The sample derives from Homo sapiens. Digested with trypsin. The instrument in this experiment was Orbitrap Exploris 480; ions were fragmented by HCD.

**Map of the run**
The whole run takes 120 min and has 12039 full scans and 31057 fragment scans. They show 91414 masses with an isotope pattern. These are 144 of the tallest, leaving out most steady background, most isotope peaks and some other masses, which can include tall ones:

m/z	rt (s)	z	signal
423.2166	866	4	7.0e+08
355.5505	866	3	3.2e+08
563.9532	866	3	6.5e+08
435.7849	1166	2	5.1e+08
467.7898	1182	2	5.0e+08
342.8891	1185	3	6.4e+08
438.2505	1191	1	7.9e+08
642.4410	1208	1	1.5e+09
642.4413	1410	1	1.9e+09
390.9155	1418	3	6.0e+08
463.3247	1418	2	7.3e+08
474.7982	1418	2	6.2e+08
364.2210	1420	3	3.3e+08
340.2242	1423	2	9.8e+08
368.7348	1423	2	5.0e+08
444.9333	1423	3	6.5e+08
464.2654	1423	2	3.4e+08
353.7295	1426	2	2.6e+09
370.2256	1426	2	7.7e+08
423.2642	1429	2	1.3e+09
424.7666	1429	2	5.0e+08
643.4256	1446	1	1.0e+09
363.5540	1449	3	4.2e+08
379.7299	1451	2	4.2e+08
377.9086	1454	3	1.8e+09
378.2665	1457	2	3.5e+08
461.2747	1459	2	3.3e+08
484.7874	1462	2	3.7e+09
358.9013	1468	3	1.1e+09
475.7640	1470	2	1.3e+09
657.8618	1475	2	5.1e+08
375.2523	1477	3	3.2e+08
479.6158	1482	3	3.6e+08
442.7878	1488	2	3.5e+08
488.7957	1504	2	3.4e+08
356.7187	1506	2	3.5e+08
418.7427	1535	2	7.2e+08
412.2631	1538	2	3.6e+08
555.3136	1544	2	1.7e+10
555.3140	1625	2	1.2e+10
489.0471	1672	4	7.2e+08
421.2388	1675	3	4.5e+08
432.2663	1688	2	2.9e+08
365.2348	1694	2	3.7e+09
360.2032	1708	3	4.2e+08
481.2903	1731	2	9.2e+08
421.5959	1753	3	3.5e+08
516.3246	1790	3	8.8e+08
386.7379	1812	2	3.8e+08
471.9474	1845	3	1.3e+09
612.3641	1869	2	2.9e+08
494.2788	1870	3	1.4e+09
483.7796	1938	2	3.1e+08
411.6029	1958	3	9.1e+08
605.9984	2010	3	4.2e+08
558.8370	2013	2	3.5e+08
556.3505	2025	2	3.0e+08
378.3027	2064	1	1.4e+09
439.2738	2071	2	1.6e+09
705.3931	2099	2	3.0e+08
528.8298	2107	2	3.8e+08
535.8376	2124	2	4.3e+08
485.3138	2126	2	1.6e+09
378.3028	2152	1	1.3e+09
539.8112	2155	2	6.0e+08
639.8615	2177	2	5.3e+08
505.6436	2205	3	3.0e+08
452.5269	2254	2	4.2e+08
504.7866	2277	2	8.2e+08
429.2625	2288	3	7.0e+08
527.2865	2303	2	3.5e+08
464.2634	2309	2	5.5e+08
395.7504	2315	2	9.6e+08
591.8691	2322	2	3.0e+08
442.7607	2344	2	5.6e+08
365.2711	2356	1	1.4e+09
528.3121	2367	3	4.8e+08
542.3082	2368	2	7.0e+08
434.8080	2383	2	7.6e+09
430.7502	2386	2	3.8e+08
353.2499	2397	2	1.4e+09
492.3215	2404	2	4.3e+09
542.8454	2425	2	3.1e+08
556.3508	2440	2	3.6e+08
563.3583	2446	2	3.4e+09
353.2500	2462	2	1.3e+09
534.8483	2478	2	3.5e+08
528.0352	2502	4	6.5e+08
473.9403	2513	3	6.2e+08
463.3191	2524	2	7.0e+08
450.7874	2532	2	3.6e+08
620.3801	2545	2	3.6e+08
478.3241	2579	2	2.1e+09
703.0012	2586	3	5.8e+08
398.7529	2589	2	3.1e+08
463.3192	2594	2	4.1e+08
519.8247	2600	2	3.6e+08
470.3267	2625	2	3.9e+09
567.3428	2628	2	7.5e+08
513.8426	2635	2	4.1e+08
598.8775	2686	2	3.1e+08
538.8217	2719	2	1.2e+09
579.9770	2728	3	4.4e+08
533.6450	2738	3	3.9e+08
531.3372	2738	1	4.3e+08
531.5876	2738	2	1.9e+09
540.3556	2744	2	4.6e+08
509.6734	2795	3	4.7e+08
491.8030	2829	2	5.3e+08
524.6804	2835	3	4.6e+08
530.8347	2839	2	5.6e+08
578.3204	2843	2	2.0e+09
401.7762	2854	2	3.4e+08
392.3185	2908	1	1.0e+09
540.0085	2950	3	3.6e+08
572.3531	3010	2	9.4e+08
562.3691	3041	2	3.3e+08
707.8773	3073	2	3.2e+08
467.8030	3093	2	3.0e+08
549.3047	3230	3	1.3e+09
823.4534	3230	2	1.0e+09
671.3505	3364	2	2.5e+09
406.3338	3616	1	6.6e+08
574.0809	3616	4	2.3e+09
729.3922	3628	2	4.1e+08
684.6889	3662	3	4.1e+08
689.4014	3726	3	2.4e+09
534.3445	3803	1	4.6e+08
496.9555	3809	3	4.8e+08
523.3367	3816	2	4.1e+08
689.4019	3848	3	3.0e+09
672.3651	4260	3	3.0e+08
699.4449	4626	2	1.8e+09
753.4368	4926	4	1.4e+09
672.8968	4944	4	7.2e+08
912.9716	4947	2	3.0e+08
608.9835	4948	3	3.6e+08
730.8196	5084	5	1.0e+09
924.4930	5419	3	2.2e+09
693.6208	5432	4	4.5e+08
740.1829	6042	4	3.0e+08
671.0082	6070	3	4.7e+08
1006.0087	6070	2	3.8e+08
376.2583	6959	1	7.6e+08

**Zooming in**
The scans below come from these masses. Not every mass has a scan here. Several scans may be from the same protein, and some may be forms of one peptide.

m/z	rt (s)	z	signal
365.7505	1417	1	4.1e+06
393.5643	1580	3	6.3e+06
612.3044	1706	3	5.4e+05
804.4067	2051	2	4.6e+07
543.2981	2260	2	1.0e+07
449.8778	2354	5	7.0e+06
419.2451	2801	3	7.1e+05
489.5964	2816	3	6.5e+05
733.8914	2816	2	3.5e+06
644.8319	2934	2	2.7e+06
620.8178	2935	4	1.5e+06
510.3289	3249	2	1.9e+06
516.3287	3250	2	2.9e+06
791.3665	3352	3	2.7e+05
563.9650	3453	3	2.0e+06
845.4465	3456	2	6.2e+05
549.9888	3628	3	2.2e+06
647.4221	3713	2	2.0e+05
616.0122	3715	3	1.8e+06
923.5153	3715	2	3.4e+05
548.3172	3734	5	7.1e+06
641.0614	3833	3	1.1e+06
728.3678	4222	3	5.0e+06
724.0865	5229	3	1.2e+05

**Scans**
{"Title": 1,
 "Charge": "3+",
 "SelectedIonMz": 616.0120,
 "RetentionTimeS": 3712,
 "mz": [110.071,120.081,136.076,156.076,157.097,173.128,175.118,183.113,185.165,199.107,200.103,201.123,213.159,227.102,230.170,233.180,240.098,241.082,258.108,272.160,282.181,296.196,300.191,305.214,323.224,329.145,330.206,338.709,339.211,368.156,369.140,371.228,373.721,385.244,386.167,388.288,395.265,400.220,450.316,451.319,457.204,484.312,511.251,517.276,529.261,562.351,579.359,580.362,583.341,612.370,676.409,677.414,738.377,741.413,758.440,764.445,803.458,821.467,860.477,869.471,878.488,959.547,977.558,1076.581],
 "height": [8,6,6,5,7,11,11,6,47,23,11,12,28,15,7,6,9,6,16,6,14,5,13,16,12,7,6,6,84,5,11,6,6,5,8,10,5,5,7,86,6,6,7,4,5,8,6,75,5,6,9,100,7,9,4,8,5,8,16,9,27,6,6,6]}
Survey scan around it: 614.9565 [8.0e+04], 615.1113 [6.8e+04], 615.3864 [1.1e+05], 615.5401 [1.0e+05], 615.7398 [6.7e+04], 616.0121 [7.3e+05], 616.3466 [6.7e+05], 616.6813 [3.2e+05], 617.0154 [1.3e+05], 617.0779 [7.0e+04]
Fragment ions: 451.319 [y1 +K[+304.2071]] | 580.362 [y2 +E] | 677.414 [y3 +P] | 339.211 [y3 2+] | 764.445 [y4 +S] | 821.467 [y5 +G] | 878.488 [y6 +G] | 977.558 [y7 +V] | 213.159 [b2 +VL] | 300.191 [b3 +S] | 484.312 [b5 +LA] | 612.370 [b6 +Q] | 741.413 [b7 +E] | 869.471 [b8 +Q] | 562.351 [y2-H2O] | 330.206 [y3-H2O 2+] | 373.721 [y4-H2O 2+] | 803.458 [y5-H2O] | 860.477 [y6-H2O] | 959.547 [y7-H2O] | 282.181 [b3-H2O] | 395.265 [b4-H2O] | 185.165 [a2] | 157.097 [internal VG] | 173.128 [internal LS-CO] | 183.113 [internal LS-H2O] | 199.107 [internal PE-CO] | 200.103 [internal AQ] | 201.123 [internal LS] | 227.102 [internal PE] | 240.098 [internal QE-H2O] | 258.108 [internal QE] | 272.160 [internal SLA] | 329.145 [internal AQE] | 368.156 [internal QEQ-H2O] | 385.244 [internal LSLA] | 386.167 [internal QEQ] | 400.220 [internal SLAQ] | 457.204 [internal AQEQ] | 305.214 [cleaved tag]
Top hit: VLSLAQEQVGGSPEK[+304.2071] (confident)
Source protein: Complement C4-A (C4A, P0C0L4) (or a close relative)

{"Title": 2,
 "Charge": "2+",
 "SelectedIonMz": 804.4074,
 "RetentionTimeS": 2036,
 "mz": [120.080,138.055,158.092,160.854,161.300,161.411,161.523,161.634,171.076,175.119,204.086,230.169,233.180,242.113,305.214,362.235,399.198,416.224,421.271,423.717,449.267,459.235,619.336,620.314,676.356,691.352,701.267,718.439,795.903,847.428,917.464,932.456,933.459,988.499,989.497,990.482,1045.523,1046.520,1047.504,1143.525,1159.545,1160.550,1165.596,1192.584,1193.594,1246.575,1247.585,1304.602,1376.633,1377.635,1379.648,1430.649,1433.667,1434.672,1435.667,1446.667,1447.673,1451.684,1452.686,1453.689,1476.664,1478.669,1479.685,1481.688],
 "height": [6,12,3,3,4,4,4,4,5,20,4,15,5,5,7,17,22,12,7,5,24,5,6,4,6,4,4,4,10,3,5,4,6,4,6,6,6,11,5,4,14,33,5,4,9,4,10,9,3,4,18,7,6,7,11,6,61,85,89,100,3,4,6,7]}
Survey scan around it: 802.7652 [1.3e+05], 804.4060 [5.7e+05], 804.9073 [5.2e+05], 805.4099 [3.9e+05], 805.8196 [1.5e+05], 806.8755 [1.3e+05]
Fragment ions: nothing assigned
Top hit: none found

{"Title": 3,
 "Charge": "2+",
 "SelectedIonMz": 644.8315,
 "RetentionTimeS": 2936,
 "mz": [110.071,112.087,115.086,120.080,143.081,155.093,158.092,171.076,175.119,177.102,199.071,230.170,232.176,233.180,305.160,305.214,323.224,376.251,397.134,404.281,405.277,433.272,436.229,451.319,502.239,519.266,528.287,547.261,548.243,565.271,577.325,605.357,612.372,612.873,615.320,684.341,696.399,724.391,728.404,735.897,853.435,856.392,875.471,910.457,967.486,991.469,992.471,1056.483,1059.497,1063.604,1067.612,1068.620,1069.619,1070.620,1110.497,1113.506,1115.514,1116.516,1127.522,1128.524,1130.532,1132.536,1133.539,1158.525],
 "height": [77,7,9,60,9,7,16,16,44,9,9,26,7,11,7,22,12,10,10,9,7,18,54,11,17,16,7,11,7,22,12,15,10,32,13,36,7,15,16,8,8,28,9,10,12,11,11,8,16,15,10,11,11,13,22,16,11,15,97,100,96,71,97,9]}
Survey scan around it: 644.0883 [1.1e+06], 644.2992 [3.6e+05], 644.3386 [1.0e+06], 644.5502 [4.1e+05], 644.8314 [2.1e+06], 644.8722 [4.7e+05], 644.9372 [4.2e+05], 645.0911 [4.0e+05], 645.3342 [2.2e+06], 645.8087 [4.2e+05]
Fragment ions: 175.119 [y1 +R] | 436.229 [y4 +GGF] | 565.271 [y5 +Q[+0.9840]] | 856.392 [y8 +GSF] | 433.272 [b1 +[+304.2071]-Q] | 577.325 [b3 +GS] | 724.391 [b4 +F] | 853.435 [b5 +Q[+0.9840]] | 910.457 [b6 +G] | 967.486 [b7 +G] | 158.092 [y1-NH3] | 305.160 [y2-NH3] | 548.243 [y5-NH3] | 405.277 [a1] | 696.399 [a4] | 112.087 [immonium R-NH3] | 120.080 [immonium F] | 305.214 [cleaved tag]
Top hit: [+304.2071]-QGSFQ[+0.9840]GGFR (confident)
Source protein: Complement C4-A (C4A, P0C0L4) (or a close relative)

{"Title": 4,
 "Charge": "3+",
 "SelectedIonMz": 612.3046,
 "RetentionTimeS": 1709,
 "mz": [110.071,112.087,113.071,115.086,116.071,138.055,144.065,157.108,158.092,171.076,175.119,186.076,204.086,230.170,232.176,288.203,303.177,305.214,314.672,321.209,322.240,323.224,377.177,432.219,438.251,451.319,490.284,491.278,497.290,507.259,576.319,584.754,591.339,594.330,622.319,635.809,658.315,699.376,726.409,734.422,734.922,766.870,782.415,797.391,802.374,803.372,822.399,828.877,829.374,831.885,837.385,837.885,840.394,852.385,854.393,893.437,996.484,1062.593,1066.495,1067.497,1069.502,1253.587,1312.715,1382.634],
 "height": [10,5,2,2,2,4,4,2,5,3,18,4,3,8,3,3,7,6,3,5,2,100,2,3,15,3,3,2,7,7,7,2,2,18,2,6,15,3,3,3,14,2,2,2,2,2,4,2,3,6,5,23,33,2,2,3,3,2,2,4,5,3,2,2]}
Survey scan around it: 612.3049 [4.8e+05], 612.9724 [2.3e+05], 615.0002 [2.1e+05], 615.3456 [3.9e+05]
Fragment ions: 175.119 [y1 +R] | 303.177 [y3 +AG] | 432.219 [y4 +E] | 658.315 [y6 +PE] | 507.259 [y9 2+ +AQR] | 635.809 [y12 2+ +GAE] | 622.319 [b3 +[+304.2071]-MEG] | 822.399 [b5 +AE] | 893.437 [b6 +A] | 766.870 [b11 2+] | 157.108 [y1-H2O] | 158.092 [y1-NH3] | 797.391 [y7-NH3] | 996.484 [y9-NH3] | 1253.587 [y12-NH3] | 1382.634 [y13-NH3] | 112.087 [immonium R-NH3] | 305.214 [cleaved tag]
Top hit: [+304.2071]-MEGAEAQRPEEAGR (confident)
Source protein: Pentraxin-related protein PTX3 (PTX3, P26022)

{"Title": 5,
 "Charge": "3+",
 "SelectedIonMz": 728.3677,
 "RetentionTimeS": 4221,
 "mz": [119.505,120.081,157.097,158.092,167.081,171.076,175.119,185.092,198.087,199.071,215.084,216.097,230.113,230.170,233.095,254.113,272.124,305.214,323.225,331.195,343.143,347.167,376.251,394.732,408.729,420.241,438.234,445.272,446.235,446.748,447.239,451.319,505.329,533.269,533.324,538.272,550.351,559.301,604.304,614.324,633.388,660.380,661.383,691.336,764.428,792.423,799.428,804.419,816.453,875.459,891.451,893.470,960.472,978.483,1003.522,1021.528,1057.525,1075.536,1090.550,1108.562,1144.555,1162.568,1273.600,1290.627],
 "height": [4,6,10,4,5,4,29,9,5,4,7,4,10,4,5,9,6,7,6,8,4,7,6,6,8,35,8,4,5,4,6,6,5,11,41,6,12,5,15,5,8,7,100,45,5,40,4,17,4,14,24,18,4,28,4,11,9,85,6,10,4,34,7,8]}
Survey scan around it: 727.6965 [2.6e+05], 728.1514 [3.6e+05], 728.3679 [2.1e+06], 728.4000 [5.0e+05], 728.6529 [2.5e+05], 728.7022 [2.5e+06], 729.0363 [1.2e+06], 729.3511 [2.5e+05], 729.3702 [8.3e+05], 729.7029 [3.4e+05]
Fragment ions: 175.119 [y1 +R] | 347.167 [y3 +GD] | 446.235 [y4 +V] | 533.269 [y5 +S] | 604.304 [y6 +A] | 691.336 [y7 +S] | 804.419 [y8 +L] | 891.451 [y9 +S] | 978.483 [y10 +S] | 1075.536 [y11 +P] | 538.272 [y11 2+] | 1162.568 [y12 +S] | 1290.627 [y13 +Q] | 420.241 [b1 +[+304.2071]-D] | 533.324 [b2 +I] | 661.383 [b3 +Q] | 792.423 [b4 +M] | 893.470 [b5 +T] | 1021.528 [b6 +Q] | 1108.562 [b7 +S] | 158.092 [y1-NH3] | 960.472 [y10-H2O] | 1057.525 [y11-H2O] | 1144.555 [y12-H2O] | 1273.600 [y13-NH3] | 875.459 [b5-H2O] | 1003.522 [b6-H2O] | 1090.550 [b7-H2O] | 505.329 [a2] | 633.388 [a3] | 764.428 [a4] | 157.097 [internal VG] | 167.081 [internal SP-H2O] | 185.092 [internal SP] | 198.087 [internal QS-H2O] | 215.084 [internal MT-H2O] | 216.097 [internal QS] | 230.113 [internal TQ] | 233.095 [internal MT] | 254.113 [internal SPS-H2O] | 272.124 [internal SPS] | 305.214 [cleaved tag]
Top hit: [+304.2071]-DIQMTQSPSSLSASVGDR (confident)
Source protein: Immunoglobulin kappa variable 1-33 (IGKV1-33, P01594) (or a close relative)

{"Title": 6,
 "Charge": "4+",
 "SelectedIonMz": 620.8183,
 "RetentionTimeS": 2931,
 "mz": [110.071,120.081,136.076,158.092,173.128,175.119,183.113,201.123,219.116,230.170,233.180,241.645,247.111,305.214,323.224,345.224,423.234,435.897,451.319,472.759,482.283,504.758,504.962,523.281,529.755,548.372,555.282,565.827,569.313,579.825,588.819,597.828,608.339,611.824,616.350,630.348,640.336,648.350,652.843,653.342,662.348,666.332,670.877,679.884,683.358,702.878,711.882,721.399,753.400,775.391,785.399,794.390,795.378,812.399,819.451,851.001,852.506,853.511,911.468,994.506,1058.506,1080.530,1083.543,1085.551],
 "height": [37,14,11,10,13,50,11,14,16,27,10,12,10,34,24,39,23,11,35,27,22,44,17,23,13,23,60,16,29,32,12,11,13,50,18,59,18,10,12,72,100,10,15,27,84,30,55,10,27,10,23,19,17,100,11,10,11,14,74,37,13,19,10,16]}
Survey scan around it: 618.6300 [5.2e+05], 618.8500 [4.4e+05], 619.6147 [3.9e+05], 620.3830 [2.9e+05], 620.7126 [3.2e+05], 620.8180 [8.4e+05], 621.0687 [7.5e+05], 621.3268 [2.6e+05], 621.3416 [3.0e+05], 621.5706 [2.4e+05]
Fragment ions: 175.119 [y1 +R] | 345.224 [y3 +GL] | 482.283 [y4 +H] | 241.645 [y4 2+] | 569.313 [y5 +S] | 683.358 [y6 +N] | 812.399 [y7 +E] | 911.468 [y8 +V] | 1058.506 [y9 +M[+15.9949]] | 529.755 [y9 2+] | 794.390 [y14 2+] | 504.758 [b6 2+] | 555.282 [b7 2+ +T] | 611.824 [b8 2+ +I] | 662.348 [b9 2+ +T] | 711.882 [b10 2+ +V] | 785.399 [b11 2+ +M[+15.9949]] | 158.092 [y1-NH3] | 666.332 [y6-NH3] | 795.378 [y7-NH3] | 994.506 [y9-CH4SO] | 653.342 [b9-H2O 2+] | 702.878 [b10-H2O 2+] | 173.128 [internal TV-CO] | 183.113 [internal TV-H2O] | 201.123 [internal TV] | 219.116 [internal VM[+15.9949]-CO] | 247.111 [internal VM[+15.9949]] | 110.071 [immonium H] | 305.214 [cleaved tag]
Top hit: [+304.2071]-M[+15.9949]RPSTDTITVM[+15.9949]VENSHGLR (confident)
Source protein: Complement C4-A (C4A, P0C0L4) (or a close relative)

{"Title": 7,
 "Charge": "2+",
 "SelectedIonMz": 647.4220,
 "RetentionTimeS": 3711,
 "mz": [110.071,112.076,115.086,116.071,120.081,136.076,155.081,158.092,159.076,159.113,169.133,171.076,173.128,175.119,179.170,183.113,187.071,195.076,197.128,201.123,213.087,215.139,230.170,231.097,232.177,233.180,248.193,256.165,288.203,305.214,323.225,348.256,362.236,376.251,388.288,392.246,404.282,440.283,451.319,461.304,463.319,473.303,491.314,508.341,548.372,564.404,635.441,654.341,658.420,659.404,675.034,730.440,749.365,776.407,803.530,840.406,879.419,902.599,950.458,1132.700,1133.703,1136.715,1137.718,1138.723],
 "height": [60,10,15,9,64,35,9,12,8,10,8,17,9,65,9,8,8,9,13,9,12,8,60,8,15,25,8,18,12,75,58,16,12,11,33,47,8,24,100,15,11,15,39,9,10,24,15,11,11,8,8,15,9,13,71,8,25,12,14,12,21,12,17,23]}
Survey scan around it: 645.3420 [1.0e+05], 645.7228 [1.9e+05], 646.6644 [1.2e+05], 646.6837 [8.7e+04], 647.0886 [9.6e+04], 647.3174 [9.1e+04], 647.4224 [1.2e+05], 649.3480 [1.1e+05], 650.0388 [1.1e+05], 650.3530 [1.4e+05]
Fragment ions: 451.319 [y1 +K[+304.2071]] | 564.404 [y2 +L] | 635.441 [y3 +A] | 803.530 [y5 +PA] | 902.599 [y6 +V] | 392.246 [b1 +[+304.2071]-S] | 491.314 [b2 +V] | 659.404 [b4 +PA] | 730.440 [b5 +A] | 473.303 [b2-H2O] | 463.319 [a2] | 256.165 [internal AAL] | 305.214 [cleaved tag]
Top hit: [+304.2071]-SVPAALK[+304.2071] (probable)
Source protein: Fibronectin type-III domain-containing protein 3A (FNDC3A, Q9Y2H6)

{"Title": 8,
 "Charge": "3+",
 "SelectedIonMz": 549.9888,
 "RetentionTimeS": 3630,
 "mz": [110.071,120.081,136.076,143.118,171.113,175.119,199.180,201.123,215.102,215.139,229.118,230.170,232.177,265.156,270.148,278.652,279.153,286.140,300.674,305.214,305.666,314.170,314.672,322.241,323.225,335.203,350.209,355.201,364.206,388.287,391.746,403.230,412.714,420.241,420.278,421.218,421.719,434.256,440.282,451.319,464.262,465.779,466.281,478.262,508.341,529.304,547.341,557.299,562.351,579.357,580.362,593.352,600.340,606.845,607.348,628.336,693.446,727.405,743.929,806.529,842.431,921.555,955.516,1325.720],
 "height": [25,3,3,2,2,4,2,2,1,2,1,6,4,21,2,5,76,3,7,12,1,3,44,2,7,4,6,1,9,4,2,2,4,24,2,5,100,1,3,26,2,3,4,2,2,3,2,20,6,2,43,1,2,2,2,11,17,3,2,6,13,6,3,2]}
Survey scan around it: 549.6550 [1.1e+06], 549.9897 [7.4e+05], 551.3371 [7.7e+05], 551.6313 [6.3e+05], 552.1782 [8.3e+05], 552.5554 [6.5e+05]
Fragment ions: 451.319 [y1 +K[+304.2071]] | 580.362 [y2 +Q[+0.9840]] | 693.446 [y3 +I] | 806.529 [y4 +L] | 921.555 [y5 +D] | 420.241 [b1 +[+304.2071]-D] | 557.299 [b2 +H] | 279.153 [b2 2+] | 628.336 [b3 +A] | 314.672 [b3 2+] | 727.405 [b4 +V] | 364.206 [b4 2+] | 842.431 [b5 +D] | 421.719 [b5 2+] | 955.516 [b6 +L] | 478.262 [b6 2+] | 562.351 [y2-H2O] | 270.148 [b2-H2O 2+] | 305.666 [b3-H2O 2+] | 355.201 [b4-H2O 2+] | 412.714 [b5-H2O 2+] | 529.304 [a2] | 600.340 [a3] | 143.118 [internal AV-CO] | 171.113 [internal AV] | 201.123 [internal DL-CO] | 215.102 [internal VD] | 229.118 [internal DL] | 286.140 [internal AVD] | 110.071 [immonium H] | 305.214 [cleaved tag]
Top hit: [+304.2071]-DHAVDLIQ[+0.9840]K[+304.2071] (confident)
Source protein: Complement C4-A (C4A, P0C0L4) (or a close relative)

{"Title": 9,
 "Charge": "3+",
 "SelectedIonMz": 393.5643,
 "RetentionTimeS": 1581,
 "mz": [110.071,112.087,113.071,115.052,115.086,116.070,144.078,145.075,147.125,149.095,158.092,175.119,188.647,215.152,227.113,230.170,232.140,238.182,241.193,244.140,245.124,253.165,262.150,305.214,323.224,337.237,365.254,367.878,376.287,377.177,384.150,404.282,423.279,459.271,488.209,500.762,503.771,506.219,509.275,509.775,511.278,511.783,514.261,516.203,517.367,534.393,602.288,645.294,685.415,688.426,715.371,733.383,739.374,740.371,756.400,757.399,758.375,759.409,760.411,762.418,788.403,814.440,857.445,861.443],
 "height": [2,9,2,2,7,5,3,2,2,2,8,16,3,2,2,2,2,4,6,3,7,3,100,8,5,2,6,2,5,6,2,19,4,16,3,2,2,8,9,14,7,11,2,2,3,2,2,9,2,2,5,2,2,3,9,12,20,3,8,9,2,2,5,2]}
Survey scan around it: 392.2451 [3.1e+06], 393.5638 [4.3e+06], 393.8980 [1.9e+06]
Fragment ions: 175.119 [y1 +R] | 262.150 [y2 +S] | 377.177 [y3 +D] | 506.219 [y4 +E] | 404.282 [b1 +[+304.2071]-V] | 517.367 [b2 +L] | 337.237 [b3 2+ +R] | 459.271 [b5 2+ +ED] | 158.092 [y1-NH3] | 244.140 [y2-H2O] | 245.124 [y2-NH3] | 488.209 [y4-H2O] | 645.294 [y5-NH3] | 757.399 [y6-H2O] | 758.375 [y6-NH3] | 376.287 [a1] | 514.261 [internal LRED] | 112.087 [immonium R-NH3] | 305.214 [cleaved tag]
Top hit: [+304.2071]-VLREDSR (confident)
Source protein: Complement C4-A (C4A, P0C0L4) (or a close relative)

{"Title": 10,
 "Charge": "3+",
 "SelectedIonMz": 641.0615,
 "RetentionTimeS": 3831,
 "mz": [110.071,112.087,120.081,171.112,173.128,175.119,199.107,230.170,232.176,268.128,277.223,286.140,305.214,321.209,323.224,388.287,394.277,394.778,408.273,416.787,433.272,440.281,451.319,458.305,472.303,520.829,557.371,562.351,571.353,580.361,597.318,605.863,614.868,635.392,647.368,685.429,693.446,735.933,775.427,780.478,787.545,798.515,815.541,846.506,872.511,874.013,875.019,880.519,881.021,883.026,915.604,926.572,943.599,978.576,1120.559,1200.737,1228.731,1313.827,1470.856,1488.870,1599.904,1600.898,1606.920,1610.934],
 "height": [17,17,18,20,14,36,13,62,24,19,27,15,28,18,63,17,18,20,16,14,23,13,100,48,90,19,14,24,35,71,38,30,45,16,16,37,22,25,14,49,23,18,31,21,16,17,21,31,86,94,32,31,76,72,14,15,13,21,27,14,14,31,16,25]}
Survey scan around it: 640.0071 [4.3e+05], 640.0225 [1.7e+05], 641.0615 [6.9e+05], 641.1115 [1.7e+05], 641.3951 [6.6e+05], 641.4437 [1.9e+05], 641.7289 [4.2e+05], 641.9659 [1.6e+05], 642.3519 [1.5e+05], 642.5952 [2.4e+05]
Fragment ions: 451.319 [y1 +K[+304.2071]] | 580.361 [y2 +E] | 693.446 [y3 +I] | 780.478 [y4 +S] | 978.576 [y6 +PT] | 815.541 [b4] | 408.273 [b4 2+] | 943.599 [b5 +Q] | 472.303 [b5 2+] | 520.829 [b6 2+ +P] | 571.353 [b7 2+ +T] | 1228.731 [b8 +S] | 614.868 [b8 2+] | 1470.856 [b10 +IE] | 735.933 [b10 2+] | 562.351 [y2-H2O] | 557.371 [b2-NH3] | 685.429 [b3-NH3] | 798.515 [b4-NH3] | 926.572 [b5-NH3] | 605.863 [b8-H2O 2+] | 787.545 [a4] | 915.604 [a5] | 1200.737 [a8] | 635.392 [precursor-NH3 3+] | 171.112 [internal PT-CO] | 199.107 [internal PT] | 268.128 [internal PTS-H2O] | 286.140 [internal PTS] | 112.087 [immonium R-NH3] | 305.214 [cleaved tag]
Top hit: [+304.2071]-RIQLQPTSIEK[+304.2071] (confident)
Source protein: Mannose-1-phosphate guanylyltransferase catalytic subunit beta (GMPPB, Q9Y5P6)

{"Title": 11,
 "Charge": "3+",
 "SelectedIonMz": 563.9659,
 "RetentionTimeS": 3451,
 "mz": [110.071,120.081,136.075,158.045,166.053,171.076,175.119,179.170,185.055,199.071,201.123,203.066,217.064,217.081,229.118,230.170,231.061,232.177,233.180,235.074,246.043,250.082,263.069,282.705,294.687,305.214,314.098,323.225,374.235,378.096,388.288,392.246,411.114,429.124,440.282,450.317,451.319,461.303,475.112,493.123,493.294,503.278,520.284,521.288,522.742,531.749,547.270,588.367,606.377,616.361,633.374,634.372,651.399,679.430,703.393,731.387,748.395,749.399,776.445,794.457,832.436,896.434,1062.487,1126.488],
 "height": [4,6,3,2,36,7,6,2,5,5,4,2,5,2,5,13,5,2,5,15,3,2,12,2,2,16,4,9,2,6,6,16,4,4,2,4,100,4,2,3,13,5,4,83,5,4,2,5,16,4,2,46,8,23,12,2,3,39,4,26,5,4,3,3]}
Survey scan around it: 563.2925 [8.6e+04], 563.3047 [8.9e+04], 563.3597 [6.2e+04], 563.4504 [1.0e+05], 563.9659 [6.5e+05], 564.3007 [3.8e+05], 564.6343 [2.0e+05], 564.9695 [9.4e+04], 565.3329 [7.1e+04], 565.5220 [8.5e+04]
Fragment ions: 451.319 [y1 +K[+304.2071]] | 282.705 [y2 2+ +I] | 679.430 [y3 +D] | 794.457 [y4 +N[+0.9840]] | 392.246 [b1 +[+304.2071]-S] | 521.288 [b2 +E] | 634.372 [b3 +I] | 749.399 [b4 +D] | 896.434 [b5 +M[+15.9949]] | 1126.488 [b7 +N[+0.9840]D] | 776.445 [y4-H2O] | 503.278 [b2-H2O] | 616.361 [b3-H2O] | 731.387 [b4-H2O] | 832.436 [b5-CH4SO] | 1062.487 [b7-CH4SO] | 493.294 [a2] | 606.377 [a3] | 201.123 [internal ID-CO] | 203.066 [internal N[+0.9840]D-CO] | 229.118 [internal ID] | 231.061 [internal N[+0.9840]D] | 235.074 [internal DM[+15.9949]-CO] | 263.069 [internal DM[+15.9949]] | 378.096 [internal DM[+15.9949]N[+0.9840]] | 493.123 [internal DM[+15.9949]N[+0.9840]D] | 305.214 [cleaved tag]
Top hit: [+304.2071]-SEIDM[+15.9949]N[+0.9840]DIK[+304.2071] (confident)
Source protein: Annexin A1 (ANXA1, P04083)

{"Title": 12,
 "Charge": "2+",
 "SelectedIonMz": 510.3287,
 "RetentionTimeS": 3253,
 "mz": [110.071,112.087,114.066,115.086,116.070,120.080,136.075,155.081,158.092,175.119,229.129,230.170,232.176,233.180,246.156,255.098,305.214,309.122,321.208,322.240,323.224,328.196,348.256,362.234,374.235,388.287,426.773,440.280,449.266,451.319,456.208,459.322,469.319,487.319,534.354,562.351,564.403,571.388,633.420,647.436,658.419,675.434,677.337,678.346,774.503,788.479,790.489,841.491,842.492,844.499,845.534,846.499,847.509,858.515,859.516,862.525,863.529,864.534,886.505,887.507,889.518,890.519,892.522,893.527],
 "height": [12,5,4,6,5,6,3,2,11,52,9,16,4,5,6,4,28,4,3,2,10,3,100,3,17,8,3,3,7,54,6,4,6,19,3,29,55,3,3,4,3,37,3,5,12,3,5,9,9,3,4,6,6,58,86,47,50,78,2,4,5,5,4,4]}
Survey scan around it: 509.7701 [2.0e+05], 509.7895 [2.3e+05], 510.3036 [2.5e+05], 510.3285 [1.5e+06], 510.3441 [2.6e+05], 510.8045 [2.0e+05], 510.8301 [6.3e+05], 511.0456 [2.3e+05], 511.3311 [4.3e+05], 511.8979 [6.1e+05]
Fragment ions: 175.119 [y1 +R] | 246.156 [y2 +A] | 571.388 [y5 +LLV] | 658.419 [y6 +S] | 362.234 [b1 +[+304.2071]-G] | 449.266 [b2 +S] | 562.351 [b3 +L] | 675.434 [b4 +L] | 774.503 [b5 +V] | 845.534 [b6 +A] | 158.092 [y1-NH3] | 229.129 [y2-NH3] | 328.196 [y3-NH3] | 534.354 [a3] | 647.436 [a4] | 112.087 [immonium R-NH3] | 305.214 [cleaved tag]
Top hit: [+304.2071]-GSLLVAR (confident)
Source protein: V-type proton ATPase subunit S1 (ATP6AP1, Q15904)

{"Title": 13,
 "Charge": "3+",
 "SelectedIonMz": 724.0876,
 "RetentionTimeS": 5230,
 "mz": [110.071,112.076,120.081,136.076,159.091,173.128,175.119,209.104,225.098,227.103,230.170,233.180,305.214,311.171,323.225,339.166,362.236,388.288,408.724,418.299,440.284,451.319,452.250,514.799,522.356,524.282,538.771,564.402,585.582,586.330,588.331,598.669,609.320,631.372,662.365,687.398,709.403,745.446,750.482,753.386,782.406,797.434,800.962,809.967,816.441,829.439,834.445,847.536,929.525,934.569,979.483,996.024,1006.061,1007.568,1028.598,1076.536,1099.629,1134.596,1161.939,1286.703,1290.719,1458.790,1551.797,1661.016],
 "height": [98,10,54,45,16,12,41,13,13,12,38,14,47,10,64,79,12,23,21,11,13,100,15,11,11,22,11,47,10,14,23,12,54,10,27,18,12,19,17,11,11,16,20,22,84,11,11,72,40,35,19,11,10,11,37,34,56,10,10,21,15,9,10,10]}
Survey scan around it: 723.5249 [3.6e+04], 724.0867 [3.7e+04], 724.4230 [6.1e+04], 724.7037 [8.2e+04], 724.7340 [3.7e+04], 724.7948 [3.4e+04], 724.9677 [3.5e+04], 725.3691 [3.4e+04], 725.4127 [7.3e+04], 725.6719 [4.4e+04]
Fragment ions: 451.319 [y1 +K[+304.2071]] | 564.402 [y2 +L] | 750.482 [y3 +W] | 847.536 [y4 +P] | 934.569 [y5 +S] | 362.236 [b1 +[+304.2071]-G] | 588.331 [b3 +PE] | 687.398 [b4 +V] | 816.441 [b5 +Q[+0.9840]] | 929.525 [b6 +L] | 1028.598 [b7 +V] | 1099.629 [b8 +A] | 662.365 [b10 2+ +HS] | 209.104 [internal AH] | 225.098 [internal HS] | 227.103 [internal PE] | 110.071 [immonium H] | 159.091 [immonium W] | 305.214 [cleaved tag]
Top hit: [+304.2071]-GPEVQ[+0.9840]LVAHSPWLK[+304.2071] (confident)
Source protein: Complement C4-A (C4A, P0C0L4) (or a close relative)

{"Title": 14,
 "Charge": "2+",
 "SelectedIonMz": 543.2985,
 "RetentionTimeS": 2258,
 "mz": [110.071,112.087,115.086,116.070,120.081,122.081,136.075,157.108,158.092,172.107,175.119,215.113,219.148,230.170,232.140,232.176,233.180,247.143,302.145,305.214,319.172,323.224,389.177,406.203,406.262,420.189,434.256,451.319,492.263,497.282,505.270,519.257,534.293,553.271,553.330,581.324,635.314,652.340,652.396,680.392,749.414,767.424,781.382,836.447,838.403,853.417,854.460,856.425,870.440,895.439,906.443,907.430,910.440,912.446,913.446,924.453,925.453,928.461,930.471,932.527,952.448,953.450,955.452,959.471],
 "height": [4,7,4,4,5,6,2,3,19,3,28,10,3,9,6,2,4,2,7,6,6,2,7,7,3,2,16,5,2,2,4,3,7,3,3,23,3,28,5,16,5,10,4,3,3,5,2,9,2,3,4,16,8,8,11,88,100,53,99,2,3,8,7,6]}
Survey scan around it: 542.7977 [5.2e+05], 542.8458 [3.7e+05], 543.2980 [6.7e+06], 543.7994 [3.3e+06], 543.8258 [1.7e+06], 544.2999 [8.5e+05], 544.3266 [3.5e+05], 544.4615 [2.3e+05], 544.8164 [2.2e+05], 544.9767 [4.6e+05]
Fragment ions: 175.119 [y1 +R] | 232.140 [y2 +G] | 319.172 [y3 +S] | 406.203 [y4 +S] | 505.270 [y5 +V] | 652.340 [y6 +F] | 434.256 [b1 +[+304.2071]-E] | 581.324 [b2 +F] | 680.392 [b3 +V] | 767.424 [b4 +S] | 854.460 [b5 +S] | 157.108 [y1-H2O] | 158.092 [y1-NH3] | 215.113 [y2-NH3] | 302.145 [y3-NH3] | 389.177 [y4-NH3] | 635.314 [y6-NH3] | 749.414 [b4-H2O] | 836.447 [b5-H2O] | 406.262 [a1] | 553.330 [a2] | 652.396 [a3] | 534.293 [precursor-H2O 2+] | 112.087 [immonium R-NH3] | 120.081 [immonium F] | 305.214 [cleaved tag]
Top hit: [+304.2071]-EFVSSGR (confident)
Source protein: Complement C1r subcomponent-like protein (C1RL, Q9NZP8)

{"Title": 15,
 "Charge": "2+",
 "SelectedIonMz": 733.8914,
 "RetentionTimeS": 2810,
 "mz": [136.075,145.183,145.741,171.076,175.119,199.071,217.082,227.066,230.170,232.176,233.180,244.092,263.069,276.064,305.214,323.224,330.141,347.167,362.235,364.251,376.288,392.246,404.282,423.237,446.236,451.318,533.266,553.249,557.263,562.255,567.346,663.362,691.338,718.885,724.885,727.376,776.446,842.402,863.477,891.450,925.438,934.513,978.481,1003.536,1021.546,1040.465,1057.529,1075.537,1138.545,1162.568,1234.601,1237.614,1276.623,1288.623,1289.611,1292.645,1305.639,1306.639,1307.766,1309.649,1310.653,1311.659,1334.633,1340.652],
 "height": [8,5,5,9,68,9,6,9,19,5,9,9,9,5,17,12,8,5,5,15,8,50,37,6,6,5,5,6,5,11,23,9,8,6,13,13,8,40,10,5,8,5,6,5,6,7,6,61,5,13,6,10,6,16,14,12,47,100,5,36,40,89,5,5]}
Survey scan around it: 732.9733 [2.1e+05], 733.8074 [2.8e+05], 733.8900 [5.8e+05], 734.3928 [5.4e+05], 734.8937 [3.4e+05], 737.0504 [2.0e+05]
Relative to scan 5, this peptide measures about 716.31 Da lighter. The peaks in common include that scan's y1, y3, y4, y5, y7, y9, y10 and y11. Moved by the same mass: scan 5's b7 to 392.246 (b1 here).
Fragment ions: 175.119 [y1 +R] | 347.167 [y3 +GD] | 446.236 [y4 +V] | 533.266 [y5 +S] | 691.338 [y7 +SA] | 891.450 [y9 +SL] | 978.481 [y10 +S] | 1075.537 [y11 +P] | 392.246 [b1 +[+304.2071]-S] | 663.362 [b4 +PSS] | 776.446 [b5 +L] | 863.477 [b6 +S] | 934.513 [b7 +A] | 1021.546 [b8 +S] | 330.141 [y3-NH3] | 1057.529 [y11-H2O] | 1003.536 [b8-H2O] | 364.251 [a1] | 724.885 [precursor-H2O 2+] | 305.214 [cleaved tag]
Top hit: [+304.2071]-SPSSLSASVGDR (confident)
Source protein: Immunoglobulin kappa variable 1-33 (IGKV1-33, P01594) (or a close relative)

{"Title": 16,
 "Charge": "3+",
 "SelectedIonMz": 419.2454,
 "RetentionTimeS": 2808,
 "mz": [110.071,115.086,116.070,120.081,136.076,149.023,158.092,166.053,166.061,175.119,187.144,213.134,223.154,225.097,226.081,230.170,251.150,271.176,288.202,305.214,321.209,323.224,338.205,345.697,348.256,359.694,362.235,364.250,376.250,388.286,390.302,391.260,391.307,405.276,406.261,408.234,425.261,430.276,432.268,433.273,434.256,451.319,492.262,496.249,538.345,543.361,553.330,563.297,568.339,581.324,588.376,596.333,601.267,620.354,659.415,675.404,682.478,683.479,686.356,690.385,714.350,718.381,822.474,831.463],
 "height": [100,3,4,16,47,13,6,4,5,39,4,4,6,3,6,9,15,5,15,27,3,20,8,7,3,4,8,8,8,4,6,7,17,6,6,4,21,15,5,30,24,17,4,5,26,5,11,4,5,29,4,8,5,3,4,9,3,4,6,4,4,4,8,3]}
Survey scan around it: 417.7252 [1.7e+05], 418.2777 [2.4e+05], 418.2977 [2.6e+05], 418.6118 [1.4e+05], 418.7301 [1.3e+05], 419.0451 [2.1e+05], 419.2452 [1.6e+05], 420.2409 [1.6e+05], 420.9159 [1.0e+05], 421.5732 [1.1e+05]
Fragment ions: 175.119 [y1 +R] | 288.202 [y2 +L] | 425.261 [y3 +H] | 213.134 [y3 2+] | 538.345 [y4 +L] | 675.404 [y5 +H] | 338.205 [y5 2+] | 822.474 [y6 +F] | 434.256 [b1 +[+304.2071]-E] | 581.324 [b2 +F] | 718.381 [b3 +H] | 359.694 [b3 2+] | 831.463 [b4 +L] | 158.092 [y1-NH3] | 271.176 [y2-NH3] | 408.234 [y3-NH3] | 406.261 [a1] | 553.330 [a2] | 690.385 [a3] | 223.154 [internal HL-CO] | 251.150 [internal HL] | 110.071 [immonium H] | 120.081 [immonium F] | 305.214 [cleaved tag]
Top hit: [+304.2071]-EFHLHLR (confident)
Source protein: Complement C4-A (C4A, P0C0L4) (or a close relative)

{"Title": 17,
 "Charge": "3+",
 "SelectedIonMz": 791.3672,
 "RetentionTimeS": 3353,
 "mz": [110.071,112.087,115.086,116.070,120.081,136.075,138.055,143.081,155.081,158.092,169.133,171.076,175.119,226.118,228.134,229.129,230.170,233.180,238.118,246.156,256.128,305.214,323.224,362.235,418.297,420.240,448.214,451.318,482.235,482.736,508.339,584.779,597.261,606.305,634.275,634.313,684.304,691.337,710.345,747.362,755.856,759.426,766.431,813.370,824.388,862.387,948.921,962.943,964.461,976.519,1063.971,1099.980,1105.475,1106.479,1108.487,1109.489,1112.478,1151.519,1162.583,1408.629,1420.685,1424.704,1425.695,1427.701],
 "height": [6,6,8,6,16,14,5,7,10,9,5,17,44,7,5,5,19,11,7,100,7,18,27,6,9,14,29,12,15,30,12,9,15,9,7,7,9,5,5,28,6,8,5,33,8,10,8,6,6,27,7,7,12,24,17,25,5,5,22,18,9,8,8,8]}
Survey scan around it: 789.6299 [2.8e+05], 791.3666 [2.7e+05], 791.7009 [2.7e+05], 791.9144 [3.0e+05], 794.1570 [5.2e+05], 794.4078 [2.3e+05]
Fragment ions: 175.119 [y1 +R] | 246.156 [y2 +A] | 448.214 [y4 +SD] | 634.275 [y6 +AD] | 747.362 [y7 +L] | 862.387 [y8 +D] | 1105.475 [y10 +NE] | 1408.629 [y13 +FGV] | 362.235 [b1 +[+304.2071]-G] | 964.461 [b6] | 482.736 [b6 2+] | 584.779 [b8 2+ +FG] | 634.313 [b9 2+ +V] | 691.337 [b10 2+ +N] | 755.856 [b11 2+ +E] | 813.370 [b12 2+ +D] | 962.943 [b15 2+ +LAD] | 1063.971 [b17 2+ +SD] | 158.092 [y1-NH3] | 229.129 [y2-NH3] | 1151.519 [b8-NH3] | 112.087 [immonium R-NH3] | 120.081 [immonium F] | 305.214 [cleaved tag]
Top hit: [+304.2071]-GDRSEDFGVNEDLADSDAR (confident)
Source protein: Annexin A1 (ANXA1, P04083)

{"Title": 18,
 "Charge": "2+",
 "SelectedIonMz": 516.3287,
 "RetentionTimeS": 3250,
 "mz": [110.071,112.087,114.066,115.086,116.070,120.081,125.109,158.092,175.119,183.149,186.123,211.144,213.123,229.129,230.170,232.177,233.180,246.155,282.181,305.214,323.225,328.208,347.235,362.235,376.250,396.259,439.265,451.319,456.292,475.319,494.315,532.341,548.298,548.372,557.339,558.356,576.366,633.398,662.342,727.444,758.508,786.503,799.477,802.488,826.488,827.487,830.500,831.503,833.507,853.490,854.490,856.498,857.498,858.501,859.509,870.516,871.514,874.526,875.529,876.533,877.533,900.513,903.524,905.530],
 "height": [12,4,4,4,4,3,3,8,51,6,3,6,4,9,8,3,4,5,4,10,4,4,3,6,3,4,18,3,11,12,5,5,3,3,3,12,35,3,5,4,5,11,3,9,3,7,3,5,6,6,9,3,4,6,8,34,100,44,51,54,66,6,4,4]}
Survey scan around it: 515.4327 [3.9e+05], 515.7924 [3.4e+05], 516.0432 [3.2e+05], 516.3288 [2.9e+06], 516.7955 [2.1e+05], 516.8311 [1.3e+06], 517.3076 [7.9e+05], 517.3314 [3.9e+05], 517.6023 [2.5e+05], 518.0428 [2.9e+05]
Fragment ions: 175.119 [y1 +R] | 246.155 [y2 +A] | 456.292 [y4 +PL] | 557.339 [y5 +T] | 362.235 [b1 +[+304.2071]-G] | 475.319 [b2 +L] | 576.366 [b3 +T] | 786.503 [b5 +PL] | 158.092 [y1-NH3] | 229.129 [y2-NH3] | 439.265 [y4-NH3] | 558.356 [b3-H2O] | 548.372 [a3] | 758.508 [a5] | 282.181 [internal PLA] | 112.087 [immonium R-NH3] | 305.214 [cleaved tag]
Top hit: [+304.2071]-GLTPLAR (probable)
Source protein: Acetyl-CoA acetyltransferase, cytosolic (ACAT2, Q9BWD1)

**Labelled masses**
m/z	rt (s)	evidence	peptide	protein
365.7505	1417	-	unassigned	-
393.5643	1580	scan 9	[+304.2071]-VLREDSR	C4A (or a close relative)
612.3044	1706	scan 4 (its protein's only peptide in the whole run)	[+304.2071]-MEGAEAQRPEEAGR	PTX3 (rests on one peptide)
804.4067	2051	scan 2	unassigned	-
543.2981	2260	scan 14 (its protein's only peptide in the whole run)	[+304.2071]-EFVSSGR	C1RL (rests on one peptide)
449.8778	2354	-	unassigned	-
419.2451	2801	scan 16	[+304.2071]-EFHLHLR	C4A (or a close relative)
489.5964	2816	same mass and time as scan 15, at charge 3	[+304.2071]-SPSSLSASVGDR	IGKV1-33 (or a close relative)
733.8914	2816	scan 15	[+304.2071]-SPSSLSASVGDR	IGKV1-33 (or a close relative)
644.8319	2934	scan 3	[+304.2071]-QGSFQ[+0.9840]GGFR	C4A (or a close relative)
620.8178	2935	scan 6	[+304.2071]-M[+15.9949]RPSTDTITVM[+15.9949]VENSHGLR	C4A (or a close relative)
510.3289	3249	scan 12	[+304.2071]-GSLLVAR	ATP6AP1
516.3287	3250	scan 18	[+304.2071]-GLTPLAR	ACAT2
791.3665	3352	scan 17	[+304.2071]-GDRSEDFGVNEDLADSDAR	ANXA1
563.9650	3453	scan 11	[+304.2071]-SEIDM[+15.9949]N[+0.9840]DIK[+304.2071]	ANXA1
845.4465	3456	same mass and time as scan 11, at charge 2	[+304.2071]-SEIDM[+15.9949]N[+0.9840]DIK[+304.2071]	ANXA1
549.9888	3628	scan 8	[+304.2071]-DHAVDLIQ[+0.9840]K[+304.2071]	C4A (or a close relative)
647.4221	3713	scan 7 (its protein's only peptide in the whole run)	[+304.2071]-SVPAALK[+304.2071]	FNDC3A (rests on one peptide)
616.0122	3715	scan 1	VLSLAQEQVGGSPEK[+304.2071]	C4A (or a close relative)
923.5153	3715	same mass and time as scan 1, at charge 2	VLSLAQEQVGGSPEK[+304.2071]	C4A (or a close relative)
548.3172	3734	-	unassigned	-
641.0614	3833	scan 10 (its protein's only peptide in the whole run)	[+304.2071]-RIQLQPTSIEK[+304.2071]	GMPPB (rests on one peptide)
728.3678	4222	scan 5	[+304.2071]-DIQMTQSPSSLSASVGDR	IGKV1-33 (or a close relative)
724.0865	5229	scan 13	[+304.2071]-GPEVQ[+0.9840]LVAHSPWLK[+304.2071]	C4A (or a close relative)

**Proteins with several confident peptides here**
- Scans 1, 3, 6, 8, 9, 13 and 16: 7 peptides of Complement C4-A (C4A, P0C0L4). These scans cover residues 105-118, 167-185, 832-838, 1043-1051, 1085-1099, 1292-1300 and 1631-1637 of its 1744 residues. Each could also come from a close relative.
- Scans 5 and 15: 2 peptides of Immunoglobulin kappa variable 1-33 (IGKV1-33, P01594). These scans cover residues 23-40 of its 117 residues. Each could also come from a close relative.
- Scans 11 and 17: 2 peptides of Annexin A1 (ANXA1, P04083). These scans cover residues 186-204 and 304-312 of its 346 residues.